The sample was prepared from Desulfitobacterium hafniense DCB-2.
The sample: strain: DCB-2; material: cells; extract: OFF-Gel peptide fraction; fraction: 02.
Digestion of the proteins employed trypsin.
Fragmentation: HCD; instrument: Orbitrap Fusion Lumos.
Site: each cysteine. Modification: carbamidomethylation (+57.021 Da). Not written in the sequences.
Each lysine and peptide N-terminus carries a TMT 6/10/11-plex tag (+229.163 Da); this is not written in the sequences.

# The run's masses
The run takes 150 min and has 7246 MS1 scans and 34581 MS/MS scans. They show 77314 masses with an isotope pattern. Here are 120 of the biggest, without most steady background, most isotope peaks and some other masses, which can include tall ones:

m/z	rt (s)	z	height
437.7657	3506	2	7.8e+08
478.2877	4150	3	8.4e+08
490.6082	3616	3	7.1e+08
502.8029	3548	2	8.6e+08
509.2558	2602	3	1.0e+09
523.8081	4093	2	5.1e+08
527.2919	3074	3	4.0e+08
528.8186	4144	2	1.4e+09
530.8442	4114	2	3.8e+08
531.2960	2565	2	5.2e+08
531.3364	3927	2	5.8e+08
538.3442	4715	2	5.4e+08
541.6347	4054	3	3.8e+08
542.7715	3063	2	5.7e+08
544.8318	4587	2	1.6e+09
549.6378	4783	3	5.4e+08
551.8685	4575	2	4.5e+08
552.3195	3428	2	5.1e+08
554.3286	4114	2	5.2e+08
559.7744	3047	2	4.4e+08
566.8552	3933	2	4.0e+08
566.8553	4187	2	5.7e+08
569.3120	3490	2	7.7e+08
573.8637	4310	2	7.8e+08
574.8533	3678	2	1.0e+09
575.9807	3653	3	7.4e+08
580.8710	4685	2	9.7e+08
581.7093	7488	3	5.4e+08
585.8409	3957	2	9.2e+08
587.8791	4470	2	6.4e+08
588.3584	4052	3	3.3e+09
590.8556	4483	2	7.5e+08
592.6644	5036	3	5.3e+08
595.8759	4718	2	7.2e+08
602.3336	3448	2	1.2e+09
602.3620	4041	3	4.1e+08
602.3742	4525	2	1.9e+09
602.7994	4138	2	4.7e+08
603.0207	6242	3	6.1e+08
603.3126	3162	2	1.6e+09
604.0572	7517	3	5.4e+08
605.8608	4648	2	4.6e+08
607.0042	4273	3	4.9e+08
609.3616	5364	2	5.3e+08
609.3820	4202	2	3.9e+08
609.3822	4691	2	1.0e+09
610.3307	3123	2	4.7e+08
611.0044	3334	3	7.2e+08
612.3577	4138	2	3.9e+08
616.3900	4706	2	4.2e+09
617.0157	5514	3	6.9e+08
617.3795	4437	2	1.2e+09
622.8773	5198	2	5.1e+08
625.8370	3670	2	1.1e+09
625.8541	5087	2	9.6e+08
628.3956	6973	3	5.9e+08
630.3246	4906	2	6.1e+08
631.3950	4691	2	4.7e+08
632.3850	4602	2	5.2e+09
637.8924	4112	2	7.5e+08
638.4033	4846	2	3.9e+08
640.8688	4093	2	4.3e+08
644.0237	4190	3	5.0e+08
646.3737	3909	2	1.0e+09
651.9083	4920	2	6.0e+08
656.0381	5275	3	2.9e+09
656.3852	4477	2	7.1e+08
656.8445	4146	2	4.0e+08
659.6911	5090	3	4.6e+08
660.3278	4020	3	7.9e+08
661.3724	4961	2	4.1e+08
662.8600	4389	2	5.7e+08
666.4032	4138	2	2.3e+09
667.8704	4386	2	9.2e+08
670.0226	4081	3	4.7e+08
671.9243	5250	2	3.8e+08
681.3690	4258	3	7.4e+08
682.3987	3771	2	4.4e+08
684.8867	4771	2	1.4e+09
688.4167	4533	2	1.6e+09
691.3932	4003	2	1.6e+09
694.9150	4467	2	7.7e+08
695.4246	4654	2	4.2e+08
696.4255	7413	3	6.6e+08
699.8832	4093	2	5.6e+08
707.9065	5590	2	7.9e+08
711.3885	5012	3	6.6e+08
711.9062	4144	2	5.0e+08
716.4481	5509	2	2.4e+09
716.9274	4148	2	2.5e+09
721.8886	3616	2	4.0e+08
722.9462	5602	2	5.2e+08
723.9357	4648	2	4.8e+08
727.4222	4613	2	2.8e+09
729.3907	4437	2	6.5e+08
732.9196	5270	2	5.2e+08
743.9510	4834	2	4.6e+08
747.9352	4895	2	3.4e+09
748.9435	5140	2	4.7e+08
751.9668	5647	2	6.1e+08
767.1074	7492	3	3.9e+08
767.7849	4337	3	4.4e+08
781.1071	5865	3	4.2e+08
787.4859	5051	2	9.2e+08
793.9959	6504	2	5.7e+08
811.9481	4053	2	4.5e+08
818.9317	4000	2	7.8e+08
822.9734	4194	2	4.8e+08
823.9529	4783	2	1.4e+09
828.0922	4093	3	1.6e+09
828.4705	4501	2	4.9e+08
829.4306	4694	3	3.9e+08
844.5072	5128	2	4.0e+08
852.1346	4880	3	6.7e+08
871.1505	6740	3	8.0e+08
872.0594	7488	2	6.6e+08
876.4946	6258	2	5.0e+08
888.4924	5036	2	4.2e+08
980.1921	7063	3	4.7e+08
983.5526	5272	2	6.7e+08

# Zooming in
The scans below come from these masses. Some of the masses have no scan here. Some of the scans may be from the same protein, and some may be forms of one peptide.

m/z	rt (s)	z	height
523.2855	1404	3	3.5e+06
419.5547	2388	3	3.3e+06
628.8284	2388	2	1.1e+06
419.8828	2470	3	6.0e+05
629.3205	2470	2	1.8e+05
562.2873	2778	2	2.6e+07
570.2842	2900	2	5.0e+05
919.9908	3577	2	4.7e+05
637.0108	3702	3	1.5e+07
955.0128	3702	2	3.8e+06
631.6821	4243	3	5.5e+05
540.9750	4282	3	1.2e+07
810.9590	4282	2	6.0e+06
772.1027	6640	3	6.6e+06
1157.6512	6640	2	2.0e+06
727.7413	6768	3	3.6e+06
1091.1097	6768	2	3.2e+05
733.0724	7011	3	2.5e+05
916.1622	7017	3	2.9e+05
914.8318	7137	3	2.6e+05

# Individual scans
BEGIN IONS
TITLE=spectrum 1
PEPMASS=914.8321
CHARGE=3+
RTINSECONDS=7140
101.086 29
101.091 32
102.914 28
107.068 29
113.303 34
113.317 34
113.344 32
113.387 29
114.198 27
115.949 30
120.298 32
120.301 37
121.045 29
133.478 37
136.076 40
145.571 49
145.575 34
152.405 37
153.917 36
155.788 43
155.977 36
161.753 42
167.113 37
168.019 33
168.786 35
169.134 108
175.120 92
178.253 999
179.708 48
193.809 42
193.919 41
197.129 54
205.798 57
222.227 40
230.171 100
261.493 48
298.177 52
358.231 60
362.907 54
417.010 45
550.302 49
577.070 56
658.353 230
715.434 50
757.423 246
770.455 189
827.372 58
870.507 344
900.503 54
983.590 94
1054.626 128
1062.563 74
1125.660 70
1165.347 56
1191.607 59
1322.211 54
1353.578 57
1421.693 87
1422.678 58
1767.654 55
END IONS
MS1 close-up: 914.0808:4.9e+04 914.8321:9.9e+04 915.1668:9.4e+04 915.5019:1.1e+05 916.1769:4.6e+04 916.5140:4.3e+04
Best hit: QWNVLIAAPVTEEYEPISNLAR
Conf.: 99%
From: Methyl-accepting chemotaxis sensory transducer (Dhaf_3136, B8G098)
Ions assigned: Imm-Y at 136.076 | y1 at 175.120 | intact tag at 230.171 | PVT internal at 298.177 | b1 at 358.231 | b3 at 658.353 | b4 at 757.423 | y7 at 770.455 | b5 at 870.507 | b6 at 983.590 | b7 at 1054.626 | y9 at 1062.563 | b8 at 1125.660 | y10 at 1191.607 | y12 at 1421.693

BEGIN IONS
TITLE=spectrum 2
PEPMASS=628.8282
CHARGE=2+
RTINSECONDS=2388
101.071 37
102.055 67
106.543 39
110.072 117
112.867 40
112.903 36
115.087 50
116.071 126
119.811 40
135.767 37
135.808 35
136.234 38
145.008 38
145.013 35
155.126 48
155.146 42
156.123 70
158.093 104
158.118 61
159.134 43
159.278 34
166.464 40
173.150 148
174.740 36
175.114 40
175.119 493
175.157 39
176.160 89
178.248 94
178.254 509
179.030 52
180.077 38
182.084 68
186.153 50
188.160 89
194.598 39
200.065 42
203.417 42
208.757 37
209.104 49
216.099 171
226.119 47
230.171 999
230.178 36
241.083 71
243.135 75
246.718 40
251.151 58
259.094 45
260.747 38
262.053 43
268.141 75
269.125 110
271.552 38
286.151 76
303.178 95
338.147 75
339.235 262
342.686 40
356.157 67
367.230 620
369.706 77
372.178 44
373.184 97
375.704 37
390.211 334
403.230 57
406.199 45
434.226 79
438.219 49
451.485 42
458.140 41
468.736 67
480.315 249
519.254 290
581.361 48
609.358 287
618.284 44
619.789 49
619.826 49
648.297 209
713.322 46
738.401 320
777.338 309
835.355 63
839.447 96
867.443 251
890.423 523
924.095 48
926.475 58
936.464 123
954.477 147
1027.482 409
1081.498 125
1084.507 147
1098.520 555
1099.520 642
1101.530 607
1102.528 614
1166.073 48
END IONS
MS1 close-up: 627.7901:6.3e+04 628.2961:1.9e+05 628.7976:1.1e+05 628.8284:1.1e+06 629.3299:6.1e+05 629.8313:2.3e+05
Best hit: HLEEESQR
Conf.: 99%
From: Methyl-accepting chemotaxis sensory transducer (Dhaf_3136, B8G098)
Ions assigned: Imm-Q at 101.071 | Imm-E at 102.055 | Imm-H at 110.072 | y1-NH3 at 158.093 | y1 at 175.119 | intact tag at 230.171 | y2-NH3 at 286.151 | y2 at 303.178 | a1 at 339.235 | b1 at 367.230 | b4++ at 369.706 | LEE internal at 372.178 | y3-NH3 at 373.184 | y3 at 390.211 | b5++ at 434.226 | b6-H2O++ at 468.736 | b2 at 480.315 | y4 at 519.254 | a3 at 581.361 | b3 at 609.358 | parent-H2O++ at 619.826 | y5 at 648.297 | b4 at 738.401 | y6 at 777.338 | a5 at 839.447 | b5 at 867.443 | y7 at 890.423 | a6 at 926.475 | b6-H2O at 936.464 | b6 at 954.477

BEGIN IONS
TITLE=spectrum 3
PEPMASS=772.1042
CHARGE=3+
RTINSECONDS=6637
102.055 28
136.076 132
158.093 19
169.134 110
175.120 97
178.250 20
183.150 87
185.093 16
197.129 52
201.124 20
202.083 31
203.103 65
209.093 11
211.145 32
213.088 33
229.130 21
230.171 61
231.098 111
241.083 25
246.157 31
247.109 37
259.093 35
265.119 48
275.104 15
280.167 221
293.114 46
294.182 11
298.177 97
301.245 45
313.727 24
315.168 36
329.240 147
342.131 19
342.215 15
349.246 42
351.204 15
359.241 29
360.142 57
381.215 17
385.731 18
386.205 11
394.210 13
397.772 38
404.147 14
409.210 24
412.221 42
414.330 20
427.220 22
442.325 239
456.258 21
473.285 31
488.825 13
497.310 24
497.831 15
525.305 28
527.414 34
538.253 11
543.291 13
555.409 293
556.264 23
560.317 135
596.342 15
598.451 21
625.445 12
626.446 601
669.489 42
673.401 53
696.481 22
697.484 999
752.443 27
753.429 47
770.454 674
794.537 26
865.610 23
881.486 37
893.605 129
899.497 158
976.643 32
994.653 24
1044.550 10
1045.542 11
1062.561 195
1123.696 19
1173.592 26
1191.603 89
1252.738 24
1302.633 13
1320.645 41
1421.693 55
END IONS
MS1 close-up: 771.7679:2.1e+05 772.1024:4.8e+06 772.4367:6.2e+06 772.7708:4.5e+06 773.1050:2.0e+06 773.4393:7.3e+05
Relative to scan 1, the neutral mass is about 428.18 Da lighter. Recurring here: that scan's y1, y7, y9, y10 and y12. Moved by the same mass: scan 1's b4 to 329.240 (b1 here), b5 to 442.325 (b2 here), b6 to 555.409 (b3 here), b7 to 626.446 (b4 here), b8 to 697.484 (b5 here).
Best hit: VLIAAPVTEEYEPISNLAR
Conf.: 99%
From: Methyl-accepting chemotaxis sensory transducer (Dhaf_3136, B8G098)
Ions assigned: Imm-E at 102.055 | Imm-Y at 136.076 | y1-NH3 at 158.093 | PV-CO internal at 169.134 | y1 at 175.120 | PI-CO internal at 183.150 | PV internal at 197.129 | VT internal at 201.124 | SN internal at 202.083 | TE-CO internal at 203.103 | PI internal at 211.145 | TE-H2O internal at 213.088 | y2-NH3 at 229.130 | intact tag at 230.171 | TE internal at 231.098 | EE-H2O internal at 241.083 | y2 at 246.157 | EE internal at 259.093 | EY-CO internal at 265.119 | EY-H2O internal at 275.104 | PVT-H2O internal at 280.167 | EY internal at 293.114 | PVT internal at 298.177 | a1 at 301.245 | ISN internal at 315.168 | b1 at 329.240 | TEE-H2O internal at 342.131 | y3-NH3 at 342.215 | y3 at 359.241 | TEE internal at 360.142 | y7++ at 385.731 | SNLA internal at 386.205 | PISN internal at 412.221 | a2 at 414.330 | PVTE internal at 427.220 | b2 at 442.325 | y4-NH3 at 456.258 | y4 at 473.285 | PISNL internal at 525.305 | a3 at 527.414 | y5-NH3 at 543.291 | b3 at 555.409 | PVTEE internal at 556.264 | y5 at 560.317 | PISNLA internal at 596.342 | a4 at 598.451 | b4 at 626.446 | a5 at 669.489 | y6 at 673.401 | b5 at 697.484 | y7-H2O at 752.443 | y7-NH3 at 753.429 | y7 at 770.454 | b6 at 794.537 | a7 at 865.610 | y8-H2O at 881.486 | b7 at 893.605 | y8 at 899.497 | b8-H2O at 976.643 | b8 at 994.653 | y9-H2O at 1044.550 | y9-NH3 at 1045.542 | y9 at 1062.561 | b9 at 1123.696 | y10-H2O at 1173.592 | y10 at 1191.603 | b10 at 1252.738 | y11-H2O at 1302.633 | y11 at 1320.645 | y12 at 1421.693

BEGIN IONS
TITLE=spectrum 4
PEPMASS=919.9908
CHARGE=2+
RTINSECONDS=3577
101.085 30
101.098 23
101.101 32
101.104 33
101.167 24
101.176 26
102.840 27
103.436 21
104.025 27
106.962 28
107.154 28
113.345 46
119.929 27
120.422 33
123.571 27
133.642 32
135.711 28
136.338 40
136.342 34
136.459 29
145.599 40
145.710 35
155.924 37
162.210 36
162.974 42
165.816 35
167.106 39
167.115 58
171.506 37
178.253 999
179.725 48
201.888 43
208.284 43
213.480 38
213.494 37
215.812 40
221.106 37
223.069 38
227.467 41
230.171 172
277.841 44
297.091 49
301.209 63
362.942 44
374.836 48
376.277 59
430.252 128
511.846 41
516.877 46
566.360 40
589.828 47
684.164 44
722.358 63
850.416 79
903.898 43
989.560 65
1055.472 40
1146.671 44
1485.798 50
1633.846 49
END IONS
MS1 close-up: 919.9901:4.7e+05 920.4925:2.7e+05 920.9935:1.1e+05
Best hit: AEYEQSAAQAGQK
Conf.: 90%
From: Phosphodiester glycosidase domain-containing protein (Dhaf_4308, B8FUP3)
Ions assigned: intact tag at 230.171 | b1 at 301.209 | y1 at 376.277 | b2 at 430.252 | b4 at 722.358 | b5 at 850.416 | y8 at 989.560

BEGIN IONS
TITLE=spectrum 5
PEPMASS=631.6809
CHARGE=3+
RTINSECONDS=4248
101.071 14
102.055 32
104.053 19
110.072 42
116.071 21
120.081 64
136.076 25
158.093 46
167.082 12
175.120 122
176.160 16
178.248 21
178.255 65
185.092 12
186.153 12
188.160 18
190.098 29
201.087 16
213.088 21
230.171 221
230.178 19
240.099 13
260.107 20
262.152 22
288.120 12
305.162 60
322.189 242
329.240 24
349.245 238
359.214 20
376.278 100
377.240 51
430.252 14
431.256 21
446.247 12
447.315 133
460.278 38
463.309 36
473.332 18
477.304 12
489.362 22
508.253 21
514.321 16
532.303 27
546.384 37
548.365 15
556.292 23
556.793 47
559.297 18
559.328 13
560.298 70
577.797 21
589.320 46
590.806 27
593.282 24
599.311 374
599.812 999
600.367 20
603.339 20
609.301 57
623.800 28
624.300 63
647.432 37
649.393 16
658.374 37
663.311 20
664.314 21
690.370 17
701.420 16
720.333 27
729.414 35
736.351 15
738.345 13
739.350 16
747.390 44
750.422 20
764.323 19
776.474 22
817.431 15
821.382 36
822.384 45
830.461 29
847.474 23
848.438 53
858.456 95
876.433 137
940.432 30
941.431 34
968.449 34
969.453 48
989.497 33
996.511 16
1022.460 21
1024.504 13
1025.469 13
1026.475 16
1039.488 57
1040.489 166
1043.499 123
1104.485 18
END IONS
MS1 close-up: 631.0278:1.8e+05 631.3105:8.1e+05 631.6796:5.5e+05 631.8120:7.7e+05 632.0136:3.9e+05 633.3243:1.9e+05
Best hit: VGQGSAEMQETVAK
Conf.: 90%
From: Methyl-accepting chemotaxis sensory transducer (Dhaf_3136, B8G098)
Ions assigned: Imm-Q at 101.071 | Imm-E at 102.055 | Imm-M at 104.053 | intact tag at 230.171 | b1 at 329.240 | y1 at 376.278 | y2 at 447.315 | b3 at 514.321 | y3 at 546.384 | y4 at 647.432 | b5 at 658.374 | a6 at 701.420 | b6 at 729.414 | y5 at 776.474 | a7 at 830.461 | b7 at 858.456 | b8 at 989.497

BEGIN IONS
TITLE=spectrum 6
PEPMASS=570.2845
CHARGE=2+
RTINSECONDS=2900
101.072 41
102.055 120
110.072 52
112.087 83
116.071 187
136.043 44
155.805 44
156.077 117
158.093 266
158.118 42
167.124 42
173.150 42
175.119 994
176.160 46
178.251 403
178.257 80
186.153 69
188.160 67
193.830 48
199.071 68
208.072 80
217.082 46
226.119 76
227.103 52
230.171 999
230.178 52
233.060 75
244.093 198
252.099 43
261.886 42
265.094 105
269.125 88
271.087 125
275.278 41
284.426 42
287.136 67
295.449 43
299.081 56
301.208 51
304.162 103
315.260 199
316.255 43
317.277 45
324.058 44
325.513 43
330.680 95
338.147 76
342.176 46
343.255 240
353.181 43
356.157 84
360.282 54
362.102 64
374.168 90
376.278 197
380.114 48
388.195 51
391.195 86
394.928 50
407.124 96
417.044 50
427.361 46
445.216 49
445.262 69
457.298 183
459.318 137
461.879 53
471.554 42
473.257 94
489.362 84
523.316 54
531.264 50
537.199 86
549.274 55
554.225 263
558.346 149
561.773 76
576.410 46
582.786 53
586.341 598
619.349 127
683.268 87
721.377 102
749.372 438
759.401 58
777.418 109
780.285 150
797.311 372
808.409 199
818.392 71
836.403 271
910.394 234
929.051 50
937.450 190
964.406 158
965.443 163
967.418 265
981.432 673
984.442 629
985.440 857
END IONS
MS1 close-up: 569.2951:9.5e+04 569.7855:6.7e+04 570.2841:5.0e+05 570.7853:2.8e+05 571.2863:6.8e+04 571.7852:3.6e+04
Best hit: INEM[Dioxidation]SER
Conf.: 90%
From: Methyl-accepting chemotaxis sensory transducer (Dhaf_3136, B8G098)
Ions assigned: Imm-E at 102.055 | Imm-R-NH3 at 112.087 | y1-NH3 at 158.093 | y1 at 175.119 | intact tag at 230.171 | y2-NH3 at 287.136 | y2 at 304.162 | a1 at 315.260 | b1 at 343.255 | EM[Dioxidation]S-H2O internal at 362.102 | y3-NH3 at 374.168 | EM[Dioxidation]S internal at 380.114 | y3 at 391.195 | NEM[Dioxidation] internal at 407.124 | b2 at 457.298 | y4-NH3 at 537.199 | y4 at 554.225 | a3 at 558.346 | parent-NH3++ at 561.773 | b3 at 586.341 | y5 at 683.268 | a4 at 721.377 | b4 at 749.372 | y6-NH3 at 780.285 | y6 at 797.311 | a5 at 808.409 | b5-H2O at 818.392 | b5 at 836.403 | a6 at 937.450 | b6 at 965.443

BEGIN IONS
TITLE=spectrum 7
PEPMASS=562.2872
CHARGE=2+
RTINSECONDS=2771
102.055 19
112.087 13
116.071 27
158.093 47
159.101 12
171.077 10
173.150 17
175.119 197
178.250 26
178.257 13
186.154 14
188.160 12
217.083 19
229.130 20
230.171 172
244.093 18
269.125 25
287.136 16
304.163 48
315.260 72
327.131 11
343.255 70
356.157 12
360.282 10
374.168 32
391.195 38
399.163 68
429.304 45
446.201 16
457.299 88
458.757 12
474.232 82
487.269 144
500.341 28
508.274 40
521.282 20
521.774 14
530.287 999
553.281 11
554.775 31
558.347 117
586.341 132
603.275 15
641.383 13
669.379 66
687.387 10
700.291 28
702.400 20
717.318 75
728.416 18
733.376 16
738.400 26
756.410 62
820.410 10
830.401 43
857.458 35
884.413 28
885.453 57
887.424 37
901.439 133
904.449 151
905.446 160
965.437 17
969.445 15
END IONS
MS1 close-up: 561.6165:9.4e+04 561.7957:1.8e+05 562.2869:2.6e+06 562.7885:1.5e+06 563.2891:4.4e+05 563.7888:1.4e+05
Relative to scan 6, the neutral mass is about 15.99 Da lighter. Shared peaks include scan 6's b1, b2, b3, y1, y2 and y3. Moved by the same mass: that scan's b4 to 733.376, b5 to 820.410.
Best hit: INEM[Oxidation]SER
Conf.: 99%
From: Methyl-accepting chemotaxis sensory transducer (Dhaf_3136, B8G098)
Ions assigned: Imm-E at 102.055 | Imm-R-NH3 at 112.087 | y1-NH3 at 158.093 | y1 at 175.119 | intact tag at 230.171 | y2-NH3 at 287.136 | y2 at 304.163 | a1 at 315.260 | b1 at 343.255 | y3-NH3 at 374.168 | y3 at 391.195 | a2 at 429.304 | b2 at 457.299 | y4-CH4SO at 474.232 | parent-CH4SO++ at 530.287 | parent-H2O++ at 553.281 | a3 at 558.347 | b3 at 586.341 | y5-CH4SO at 603.275 | b4-CH4SO at 669.379 | y6-CH4SO at 717.318 | b4 at 733.376 | b5-CH4SO at 756.410 | b5 at 820.410 | b6-CH4SO at 885.453

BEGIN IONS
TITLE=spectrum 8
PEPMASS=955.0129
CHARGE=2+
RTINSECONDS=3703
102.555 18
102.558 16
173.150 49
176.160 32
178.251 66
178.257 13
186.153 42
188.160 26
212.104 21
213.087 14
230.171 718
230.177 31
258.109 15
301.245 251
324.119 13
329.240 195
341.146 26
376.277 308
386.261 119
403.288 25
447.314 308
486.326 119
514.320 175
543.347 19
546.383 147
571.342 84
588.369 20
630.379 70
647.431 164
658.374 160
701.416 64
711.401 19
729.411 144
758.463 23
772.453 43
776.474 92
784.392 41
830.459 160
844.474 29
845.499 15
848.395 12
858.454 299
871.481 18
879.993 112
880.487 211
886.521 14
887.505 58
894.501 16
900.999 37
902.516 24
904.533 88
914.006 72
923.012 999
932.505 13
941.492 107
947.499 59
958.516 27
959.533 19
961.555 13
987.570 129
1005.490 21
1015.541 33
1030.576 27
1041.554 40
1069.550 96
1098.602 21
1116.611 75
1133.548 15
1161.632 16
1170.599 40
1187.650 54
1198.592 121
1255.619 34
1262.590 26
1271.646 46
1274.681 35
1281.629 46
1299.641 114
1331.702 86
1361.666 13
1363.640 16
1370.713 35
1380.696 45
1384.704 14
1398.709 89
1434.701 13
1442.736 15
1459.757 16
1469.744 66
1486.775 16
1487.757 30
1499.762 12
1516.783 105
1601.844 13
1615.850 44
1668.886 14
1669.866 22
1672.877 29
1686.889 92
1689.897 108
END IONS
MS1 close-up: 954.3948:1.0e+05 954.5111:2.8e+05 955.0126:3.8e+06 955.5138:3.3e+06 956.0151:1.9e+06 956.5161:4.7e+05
Compared with scan 5, this peptide measures about 15.99 Da heavier. The peaks in common include that scan's b5, b6, b7, y1, y2, y3, y4 and y5. Shifted by that mass: scan 5's b8 to 1005.490.
Best hit: VGQGSAEM[Oxidation]QETVAK
Conf.: 99%
From: Methyl-accepting chemotaxis sensory transducer (Dhaf_3136, B8G098)
Ions assigned: intact tag at 230.171 | a1 at 301.245 | b1 at 329.240 | y1 at 376.277 | b2 at 386.261 | y2 at 447.314 | a3 at 486.326 | b3 at 514.320 | a4 at 543.347 | y3 at 546.383 | b4 at 571.342 | a5 at 630.379 | y4 at 647.431 | b5 at 658.374 | a6 at 701.416 | b6-H2O at 711.401 | b6 at 729.411 | y5-H2O at 758.463 | y5 at 776.474 | a7 at 830.459 | b7 at 858.454 | y6-H2O at 886.521 | y6-NH3 at 887.505 | y6 at 904.533 | parent-CH4SO++ at 923.012 | b8-CH4SO at 941.492 | y7-CH4SO at 987.570 | b8 at 1005.490 | b9-CH4SO at 1069.550 | y8-CH4SO at 1116.611 | b9 at 1133.548 | y9-CH4SO at 1187.650 | b10-CH4SO at 1198.592 | b10 at 1262.590 | y10-CH4SO at 1274.681 | b11-CH4SO at 1299.641 | y11-CH4SO at 1331.702 | b11 at 1363.640 | b12-CH4SO at 1398.709 | y12-CH4SO at 1459.757 | b13-CH4SO at 1469.744 | y13-CH4SO at 1516.783

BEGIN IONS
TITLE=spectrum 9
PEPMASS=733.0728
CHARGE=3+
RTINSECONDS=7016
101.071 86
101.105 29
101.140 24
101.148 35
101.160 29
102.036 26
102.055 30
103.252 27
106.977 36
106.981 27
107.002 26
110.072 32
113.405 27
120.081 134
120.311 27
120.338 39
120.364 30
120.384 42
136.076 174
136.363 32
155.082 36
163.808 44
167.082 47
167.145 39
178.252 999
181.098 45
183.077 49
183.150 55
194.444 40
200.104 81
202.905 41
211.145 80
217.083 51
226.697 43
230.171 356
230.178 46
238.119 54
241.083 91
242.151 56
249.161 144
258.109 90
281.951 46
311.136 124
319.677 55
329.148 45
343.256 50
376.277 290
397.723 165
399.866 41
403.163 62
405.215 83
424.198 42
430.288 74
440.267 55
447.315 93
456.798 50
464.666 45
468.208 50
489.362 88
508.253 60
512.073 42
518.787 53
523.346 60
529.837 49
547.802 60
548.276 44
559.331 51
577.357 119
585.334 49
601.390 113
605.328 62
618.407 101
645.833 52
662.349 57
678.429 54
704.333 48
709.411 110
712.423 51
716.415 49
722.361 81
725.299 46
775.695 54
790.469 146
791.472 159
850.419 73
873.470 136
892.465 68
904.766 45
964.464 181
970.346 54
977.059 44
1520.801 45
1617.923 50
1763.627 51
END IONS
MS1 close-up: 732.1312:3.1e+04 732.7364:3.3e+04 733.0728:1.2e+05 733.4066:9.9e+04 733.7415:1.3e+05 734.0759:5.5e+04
Best hit: LSEM[Dioxidation]AGNLQAVIGEFK
Conf.: 40%
From: Methyl-accepting chemotaxis sensory transducer (Dhaf_3136, B8G098), if the peptide is right
Ions assigned: Imm-Q at 101.071 | Imm-E at 102.055 | Imm-F at 120.081 | intact tag at 230.171 | b1 at 343.256 | y1 at 376.277 | b2 at 430.288 | y2 at 523.346 | b3 at 559.331 | y4 at 709.411 | b4 at 722.361 | b6 at 850.419 | b7 at 964.464

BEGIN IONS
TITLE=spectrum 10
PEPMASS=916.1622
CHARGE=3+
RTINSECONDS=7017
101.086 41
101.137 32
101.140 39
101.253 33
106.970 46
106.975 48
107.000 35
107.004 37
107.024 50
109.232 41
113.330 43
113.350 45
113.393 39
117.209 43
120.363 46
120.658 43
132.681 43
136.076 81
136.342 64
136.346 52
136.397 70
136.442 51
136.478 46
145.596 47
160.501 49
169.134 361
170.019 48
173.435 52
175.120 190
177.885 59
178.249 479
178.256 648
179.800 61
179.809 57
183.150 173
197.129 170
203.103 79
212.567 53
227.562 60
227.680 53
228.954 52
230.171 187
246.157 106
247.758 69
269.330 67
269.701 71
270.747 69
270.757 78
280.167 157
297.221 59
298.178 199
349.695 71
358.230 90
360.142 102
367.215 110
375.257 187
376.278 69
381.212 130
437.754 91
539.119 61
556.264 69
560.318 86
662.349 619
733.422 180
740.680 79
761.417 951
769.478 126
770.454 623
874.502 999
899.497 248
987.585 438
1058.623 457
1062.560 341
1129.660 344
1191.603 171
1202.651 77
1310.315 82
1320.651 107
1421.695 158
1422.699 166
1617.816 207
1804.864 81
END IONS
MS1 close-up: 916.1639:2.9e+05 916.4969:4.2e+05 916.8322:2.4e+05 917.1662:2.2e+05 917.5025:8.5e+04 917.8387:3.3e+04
Relative to scan 1, the neutral mass is about 3.99 Da heavier. Shared peaks include that scan's b1, y1, y7, y9, y10 and y12. Shifted by that mass: that scan's b3 to 662.349, b4 to 761.417, b5 to 874.502, b6 to 987.585, b7 to 1058.623.
Best hit: QW[Trp->Kynurenin]NVLIAAPVTEEYEPISNLAR
Conf.: 90%
From: Methyl-accepting chemotaxis sensory transducer (Dhaf_3136, B8G098)
Ions assigned: Imm-Y at 136.076 | PV-CO internal at 169.134 | y1 at 175.120 | PV internal at 197.129 | intact tag at 230.171 | y2 at 246.157 | PVT-H2O internal at 280.167 | PVT internal at 298.178 | b1 at 358.230 | TEE internal at 360.142 | PVTEE internal at 556.264 | y5 at 560.318 | b3 at 662.349 | a4 at 733.422 | b4 at 761.417 | y7 at 770.454 | b5 at 874.502 | y8 at 899.497 | b6 at 987.585 | b7 at 1058.623 | y9 at 1062.560 | b8 at 1129.660 | y10 at 1191.603 | y11 at 1320.651 | y12 at 1421.695 | y12 M+1 at 1422.699 | y14 at 1617.816

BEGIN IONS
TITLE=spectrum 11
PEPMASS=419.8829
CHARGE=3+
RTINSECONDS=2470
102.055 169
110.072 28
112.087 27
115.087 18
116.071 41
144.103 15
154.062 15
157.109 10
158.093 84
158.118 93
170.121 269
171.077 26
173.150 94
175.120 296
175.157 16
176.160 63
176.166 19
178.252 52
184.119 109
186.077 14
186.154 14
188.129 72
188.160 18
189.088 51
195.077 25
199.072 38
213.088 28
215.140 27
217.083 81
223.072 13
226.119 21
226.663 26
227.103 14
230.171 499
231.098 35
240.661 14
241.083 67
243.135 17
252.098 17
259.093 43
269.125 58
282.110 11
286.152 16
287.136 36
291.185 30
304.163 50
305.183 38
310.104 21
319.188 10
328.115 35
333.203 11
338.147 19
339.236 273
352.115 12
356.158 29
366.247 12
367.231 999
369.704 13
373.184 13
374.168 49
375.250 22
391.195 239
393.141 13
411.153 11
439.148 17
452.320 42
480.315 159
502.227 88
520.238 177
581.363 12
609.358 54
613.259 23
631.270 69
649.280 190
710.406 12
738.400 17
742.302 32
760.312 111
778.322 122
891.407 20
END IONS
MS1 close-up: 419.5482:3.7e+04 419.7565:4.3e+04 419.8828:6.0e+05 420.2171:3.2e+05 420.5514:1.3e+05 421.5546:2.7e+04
Relative to scan 2, this peptide measures about 0.99 Da heavier. Recurring here: scan 2's b1, b2, b3, b4, b4++ and y1. Moved by the same mass: that scan's y2 to 304.163, y3 to 391.195, y4 to 520.238, y5 to 649.280, y6 to 778.322.
Best hit: HLEEESQ[Deamidated]R
Conf.: 99%
From: Methyl-accepting chemotaxis sensory transducer (Dhaf_3136, B8G098)
Ions assigned: Imm-E at 102.055 | Imm-H at 110.072 | Imm-R-NH3 at 112.087 | y1-H2O at 157.109 | y1-NH3 at 158.093 | y1 at 175.120 | b1++ at 184.119 | ES-CO internal at 189.088 | ES-H2O internal at 199.072 | LE-CO internal at 215.140 | ES internal at 217.083 | intact tag at 230.171 | EE-CO internal at 231.098 | b2++ at 240.661 | EE-H2O internal at 241.083 | LE internal at 243.135 | EE internal at 259.093 | y2-H2O at 286.152 | y2-NH3 at 287.136 | y2 at 304.163 | b3++ at 305.183 | a1 at 339.236 | b1 at 367.231 | b4++ at 369.704 | y3-H2O at 373.184 | y3-NH3 at 374.168 | y3 at 391.195 | a2 at 452.320 | b2 at 480.315 | y4-H2O at 502.227 | y4 at 520.238 | a3 at 581.363 | b3 at 609.358 | y5-H2O at 631.270 | y5 at 649.280 | a4 at 710.406 | b4 at 738.400 | y6-H2O at 760.312 | y6 at 778.322 | y7 at 891.407

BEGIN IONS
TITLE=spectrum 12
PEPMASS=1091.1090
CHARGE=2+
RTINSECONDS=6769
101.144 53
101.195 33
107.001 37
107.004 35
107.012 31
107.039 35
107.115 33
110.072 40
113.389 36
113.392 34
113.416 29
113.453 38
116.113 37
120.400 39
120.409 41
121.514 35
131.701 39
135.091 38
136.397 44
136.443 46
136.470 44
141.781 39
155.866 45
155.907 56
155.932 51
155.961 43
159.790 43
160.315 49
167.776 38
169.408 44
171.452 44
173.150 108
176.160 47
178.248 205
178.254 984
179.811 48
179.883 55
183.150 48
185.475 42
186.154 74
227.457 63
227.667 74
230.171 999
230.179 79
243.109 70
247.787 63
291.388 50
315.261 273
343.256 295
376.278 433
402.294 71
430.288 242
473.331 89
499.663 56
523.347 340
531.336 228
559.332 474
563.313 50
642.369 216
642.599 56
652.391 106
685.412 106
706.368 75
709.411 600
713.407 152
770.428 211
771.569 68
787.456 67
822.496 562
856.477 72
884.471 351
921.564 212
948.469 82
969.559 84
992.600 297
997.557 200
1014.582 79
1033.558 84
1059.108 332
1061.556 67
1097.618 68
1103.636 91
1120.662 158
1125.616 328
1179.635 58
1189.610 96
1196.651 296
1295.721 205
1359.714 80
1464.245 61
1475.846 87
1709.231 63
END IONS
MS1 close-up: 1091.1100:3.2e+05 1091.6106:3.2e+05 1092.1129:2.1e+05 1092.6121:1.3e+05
Best hit: LSEM[Oxidation]AGNLQAVIGEFK
Conf.: 99%
From: Methyl-accepting chemotaxis sensory transducer (Dhaf_3136, B8G098)
Ions assigned: intact tag at 230.171 | AGN internal at 243.109 | a1 at 315.261 | b1 at 343.256 | y1 at 376.278 | a2 at 402.294 | b2 at 430.288 | y2 at 523.347 | a3 at 531.336 | b3 at 559.332 | b4-CH4SO at 642.369 | y3 at 652.391 | b4 at 706.368 | y4 at 709.411 | b5-CH4SO at 713.407 | b6-CH4SO at 770.428 | y5 at 822.496 | b7-CH4SO at 884.471 | y6 at 921.564 | b7 at 948.469 | y7 at 992.600 | b8-CH4SO at 997.557 | a8 at 1033.558 | parent-CH4SO++ at 1059.108 | b8 at 1061.556 | y8-NH3 at 1103.636 | y8 at 1120.662 | b9-CH4SO at 1125.616 | b9 at 1189.610 | b10-CH4SO at 1196.651 | b11-CH4SO at 1295.721 | b11 at 1359.714 | y12 at 1475.846

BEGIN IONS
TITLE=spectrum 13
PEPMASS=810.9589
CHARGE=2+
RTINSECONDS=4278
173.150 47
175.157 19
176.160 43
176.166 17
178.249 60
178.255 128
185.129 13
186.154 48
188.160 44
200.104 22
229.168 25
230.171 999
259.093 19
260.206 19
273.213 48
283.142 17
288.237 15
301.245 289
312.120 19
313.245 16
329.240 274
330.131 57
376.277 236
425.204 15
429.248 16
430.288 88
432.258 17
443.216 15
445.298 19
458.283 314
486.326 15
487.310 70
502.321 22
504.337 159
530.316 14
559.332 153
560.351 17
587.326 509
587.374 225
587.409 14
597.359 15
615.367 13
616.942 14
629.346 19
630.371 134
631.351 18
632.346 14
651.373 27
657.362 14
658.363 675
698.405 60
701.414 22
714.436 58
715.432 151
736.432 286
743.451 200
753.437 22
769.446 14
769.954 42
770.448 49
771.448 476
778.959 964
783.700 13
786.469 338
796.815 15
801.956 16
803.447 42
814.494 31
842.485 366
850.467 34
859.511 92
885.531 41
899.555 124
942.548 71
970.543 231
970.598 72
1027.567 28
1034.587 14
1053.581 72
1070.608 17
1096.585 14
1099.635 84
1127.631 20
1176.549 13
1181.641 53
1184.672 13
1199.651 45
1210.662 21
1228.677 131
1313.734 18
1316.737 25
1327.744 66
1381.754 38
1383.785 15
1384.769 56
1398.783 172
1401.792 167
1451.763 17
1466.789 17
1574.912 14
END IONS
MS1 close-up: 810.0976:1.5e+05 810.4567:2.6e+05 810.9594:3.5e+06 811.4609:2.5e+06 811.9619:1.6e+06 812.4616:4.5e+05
Best hit: VEEAIAQM[Oxidation]QK
Conf.: 99%
From: Methyl-accepting chemotaxis sensory transducer (Dhaf_3136, B8G098)
Ions assigned: intact tag at 230.171 | a1 at 301.245 | EEA-H2O internal at 312.120 | b1 at 329.240 | EEA internal at 330.131 | y1 at 376.277 | a2 at 430.288 | EEAI internal at 443.216 | b2 at 458.283 | y2-H2O at 486.326 | y2-NH3 at 487.310 | y2 at 504.337 | a3 at 559.332 | b3 at 587.326 | y3-CH4SO at 587.374 | a4 at 630.371 | y3 at 651.373 | b4 at 658.363 | y4-CH4SO at 715.432 | a5 at 743.451 | b5-H2O at 753.437 | b5 at 771.448 | parent-CH4SO++ at 778.959 | y5-CH4SO at 786.469 | parent-H2O++ at 801.956 | a6 at 814.494 | b6 at 842.485 | y5 at 850.467 | y6-CH4SO at 899.555 | a7 at 942.548 | b7 at 970.543 | y7-CH4SO at 970.598 | y7 at 1034.587 | b8-CH4SO at 1053.581 | y8-CH4SO at 1099.635 | b9-CH4SO at 1181.641 | y9-CH4SO at 1228.677

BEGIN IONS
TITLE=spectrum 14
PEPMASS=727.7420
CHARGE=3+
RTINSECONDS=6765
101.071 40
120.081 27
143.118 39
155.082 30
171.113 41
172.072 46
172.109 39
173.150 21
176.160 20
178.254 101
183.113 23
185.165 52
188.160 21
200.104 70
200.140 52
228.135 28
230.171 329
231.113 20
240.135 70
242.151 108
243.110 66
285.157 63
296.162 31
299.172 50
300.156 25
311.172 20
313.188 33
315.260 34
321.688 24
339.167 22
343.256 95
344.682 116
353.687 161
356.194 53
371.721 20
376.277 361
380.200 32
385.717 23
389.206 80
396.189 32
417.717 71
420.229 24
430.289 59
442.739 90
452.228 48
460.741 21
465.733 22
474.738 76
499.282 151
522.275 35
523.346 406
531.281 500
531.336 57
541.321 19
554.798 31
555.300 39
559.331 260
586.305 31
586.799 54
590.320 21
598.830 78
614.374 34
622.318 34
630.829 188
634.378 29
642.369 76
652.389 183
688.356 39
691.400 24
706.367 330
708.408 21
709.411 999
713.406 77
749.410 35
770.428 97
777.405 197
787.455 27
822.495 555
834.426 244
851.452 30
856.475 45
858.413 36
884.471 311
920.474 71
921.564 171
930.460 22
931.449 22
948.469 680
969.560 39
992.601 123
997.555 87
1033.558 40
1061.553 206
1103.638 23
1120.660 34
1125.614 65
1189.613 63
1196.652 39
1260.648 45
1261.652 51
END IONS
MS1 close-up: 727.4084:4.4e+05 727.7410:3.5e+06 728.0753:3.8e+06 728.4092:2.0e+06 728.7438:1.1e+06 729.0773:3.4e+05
Same neutral mass as scan 12, at another charge and at about the same time. Recurring here: that scan's y1, y2, y3, y4, y5, y6, y7 and y8.
Best hit: LSEM[Oxidation]AGNLQAVIGEFK
Conf.: 99%
From: Methyl-accepting chemotaxis sensory transducer (Dhaf_3136, B8G098)
Ions assigned: Imm-Q at 101.071 | Imm-F at 120.081 | AV-CO internal at 143.118 | AV internal at 171.113 | GN internal at 172.072 | QA-CO internal at 172.109 | QA internal at 200.104 | NL-CO internal at 200.140 | NL internal at 228.135 | intact tag at 230.171 | LQ internal at 242.151 | AGN internal at 243.110 | GNL internal at 285.157 | QAV internal at 299.172 | IGE internal at 300.156 | LQA internal at 313.188 | a1 at 315.260 | b1 at 343.256 | NLQ internal at 356.194 | y1 at 376.277 | b2 at 430.289 | y2 at 523.346 | a3 at 531.336 | b3-H2O at 541.321 | b3 at 559.331 | y3-H2O at 634.378 | b4-CH4SO at 642.369 | y3 at 652.389 | b4-H2O at 688.356 | y4-H2O at 691.400 | b4 at 706.367 | y4 at 709.411 | b5-CH4SO at 713.406 | a5 at 749.410 | b6-CH4SO at 770.428 | b5 at 777.405 | y5 at 822.495 | b6 at 834.426 | b7-CH4SO at 884.471 | a7 at 920.474 | y6 at 921.564 | b7-H2O at 930.460 | b7-NH3 at 931.449 | b7 at 948.469 | y7 at 992.601 | b8-CH4SO at 997.555 | a8 at 1033.558 | b8 at 1061.553 | y8-NH3 at 1103.638 | y8 at 1120.660 | b9-CH4SO at 1125.614 | b9 at 1189.613 | b10-CH4SO at 1196.652 | b10 at 1260.648 | b10 M+1 at 1261.652

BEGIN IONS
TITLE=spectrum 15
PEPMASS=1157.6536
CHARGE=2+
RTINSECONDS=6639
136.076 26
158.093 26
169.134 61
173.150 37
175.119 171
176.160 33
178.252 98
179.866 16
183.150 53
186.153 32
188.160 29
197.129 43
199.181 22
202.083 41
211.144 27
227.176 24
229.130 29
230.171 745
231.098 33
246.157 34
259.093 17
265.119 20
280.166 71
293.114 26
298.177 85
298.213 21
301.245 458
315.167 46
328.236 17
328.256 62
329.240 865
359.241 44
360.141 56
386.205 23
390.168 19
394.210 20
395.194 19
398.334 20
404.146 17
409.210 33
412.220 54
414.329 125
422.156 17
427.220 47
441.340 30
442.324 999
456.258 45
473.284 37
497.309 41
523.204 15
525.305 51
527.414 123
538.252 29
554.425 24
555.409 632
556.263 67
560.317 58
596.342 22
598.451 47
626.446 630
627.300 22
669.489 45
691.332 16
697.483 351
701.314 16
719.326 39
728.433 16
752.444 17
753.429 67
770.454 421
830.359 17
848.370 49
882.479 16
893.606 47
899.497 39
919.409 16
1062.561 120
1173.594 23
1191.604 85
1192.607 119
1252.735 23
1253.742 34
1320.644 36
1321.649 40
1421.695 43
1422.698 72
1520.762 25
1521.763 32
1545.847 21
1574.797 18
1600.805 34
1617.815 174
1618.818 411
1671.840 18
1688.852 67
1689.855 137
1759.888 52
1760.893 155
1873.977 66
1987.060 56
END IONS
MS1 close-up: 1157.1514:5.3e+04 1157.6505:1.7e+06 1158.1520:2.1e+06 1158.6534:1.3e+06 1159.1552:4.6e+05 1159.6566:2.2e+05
Same neutral mass as scan 3, in a different charge state and at about the same time. Recurring here: scan 3's y4, y5, y7, y8, y9, y10, y11 and y12.
Best hit: VLIAAPVTEEYEPISNLAR
Conf.: 99%
From: Methyl-accepting chemotaxis sensory transducer (Dhaf_3136, B8G098)
Ions assigned: Imm-Y at 136.076 | y1-NH3 at 158.093 | PV-CO internal at 169.134 | y1 at 175.119 | PI-CO internal at 183.150 | PV internal at 197.129 | LI-CO internal at 199.181 | SN internal at 202.083 | PI internal at 211.144 | LI internal at 227.176 | y2-NH3 at 229.130 | intact tag at 230.171 | TE internal at 231.098 | y2 at 246.157 | EE internal at 259.093 | EY-CO internal at 265.119 | PVT-H2O internal at 280.166 | EY internal at 293.114 | PVT internal at 298.177 | LIA internal at 298.213 | a1 at 301.245 | ISN internal at 315.167 | b1 at 329.240 | y3 at 359.241 | TEE internal at 360.141 | SNLA internal at 386.205 | YEP internal at 390.168 | EEY-H2O internal at 404.146 | PISN internal at 412.220 | a2 at 414.329 | EEY internal at 422.156 | PVTE internal at 427.220 | b2 at 442.324 | y4-NH3 at 456.258 | y4 at 473.284 | TEEY internal at 523.204 | PISNL internal at 525.305 | a3 at 527.414 | b3 at 555.409 | PVTEE internal at 556.263 | y5 at 560.317 | PISNLA internal at 596.342 | a4 at 598.451 | b4 at 626.446 | a5 at 669.489 | b5 at 697.483 | PVTEEY internal at 719.326 | y7-H2O at 752.444 | y7-NH3 at 753.429 | y7 at 770.454 | y8-NH3 at 882.479 | b7 at 893.606 | y8 at 899.497 | y9 at 1062.561 | y10-H2O at 1173.594 | y10 at 1191.604 | y10 M+1 at 1192.607 | b10 at 1252.735 | b10 M+1 at 1253.742 | y11 at 1320.644 | y11 M+1 at 1321.649 | y12 at 1421.695 | y12 M+1 at 1422.698 | y13 at 1520.762 | y13 M+1 at 1521.763 | y14 at 1617.815 | y15-NH3 at 1671.840 | y15 at 1688.852 | y16 at 1759.888

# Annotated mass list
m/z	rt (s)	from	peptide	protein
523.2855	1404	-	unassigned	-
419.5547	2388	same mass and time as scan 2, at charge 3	HLEEESQR	Methyl-accepting chemotaxis sensory transducer (B8G098)
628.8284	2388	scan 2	HLEEESQR	Methyl-accepting chemotaxis sensory transducer (B8G098)
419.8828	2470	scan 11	HLEEESQ[Deamidated]R	Methyl-accepting chemotaxis sensory transducer (B8G098)
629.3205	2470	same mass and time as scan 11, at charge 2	HLEEESQ[Deamidated]R	Methyl-accepting chemotaxis sensory transducer (B8G098)
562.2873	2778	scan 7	INEM[Oxidation]SER	Methyl-accepting chemotaxis sensory transducer (B8G098)
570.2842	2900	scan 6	INEM[Dioxidation]SER	Methyl-accepting chemotaxis sensory transducer (B8G098)
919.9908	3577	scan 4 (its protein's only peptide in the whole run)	AEYEQSAAQAGQK	Phosphodiester glycosidase domain-containing protein (B8FUP3) (rests on one peptide)
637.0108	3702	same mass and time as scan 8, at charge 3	VGQGSAEM[Oxidation]QETVAK	Methyl-accepting chemotaxis sensory transducer (B8G098)
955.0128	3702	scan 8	VGQGSAEM[Oxidation]QETVAK	Methyl-accepting chemotaxis sensory transducer (B8G098)
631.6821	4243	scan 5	VGQGSAEMQETVAK	Methyl-accepting chemotaxis sensory transducer (B8G098)
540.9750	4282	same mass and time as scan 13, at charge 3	VEEAIAQM[Oxidation]QK	Methyl-accepting chemotaxis sensory transducer (B8G098)
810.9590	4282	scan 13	VEEAIAQM[Oxidation]QK	Methyl-accepting chemotaxis sensory transducer (B8G098)
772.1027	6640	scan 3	VLIAAPVTEEYEPISNLAR	Methyl-accepting chemotaxis sensory transducer (B8G098)
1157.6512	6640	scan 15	VLIAAPVTEEYEPISNLAR	Methyl-accepting chemotaxis sensory transducer (B8G098)
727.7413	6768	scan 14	LSEM[Oxidation]AGNLQAVIGEFK	Methyl-accepting chemotaxis sensory transducer (B8G098)
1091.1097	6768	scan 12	LSEM[Oxidation]AGNLQAVIGEFK	Methyl-accepting chemotaxis sensory transducer (B8G098)
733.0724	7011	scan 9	LSEM[Dioxidation]AGNLQAVIGEFK (only a guess)	Methyl-accepting chemotaxis sensory transducer (B8G098), if the peptide is right
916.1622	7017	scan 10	QW[Trp->Kynurenin]NVLIAAPVTEEYEPISNLAR	Methyl-accepting chemotaxis sensory transducer (B8G098)
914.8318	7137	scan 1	QWNVLIAAPVTEEYEPISNLAR	Methyl-accepting chemotaxis sensory transducer (B8G098)

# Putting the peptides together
- Scans 1, 2, 3, 5, 6, 7, 8, 10, 11, 12, 13, 14 and 15: 7 peptides of Methyl-accepting chemotaxis sensory transducer (Dhaf_3136, B8G098). These scans cover residues 277-298, 423-430, 463-486, 627-633 and 662-677 of its 678 residues. Scan 9 may belong here too.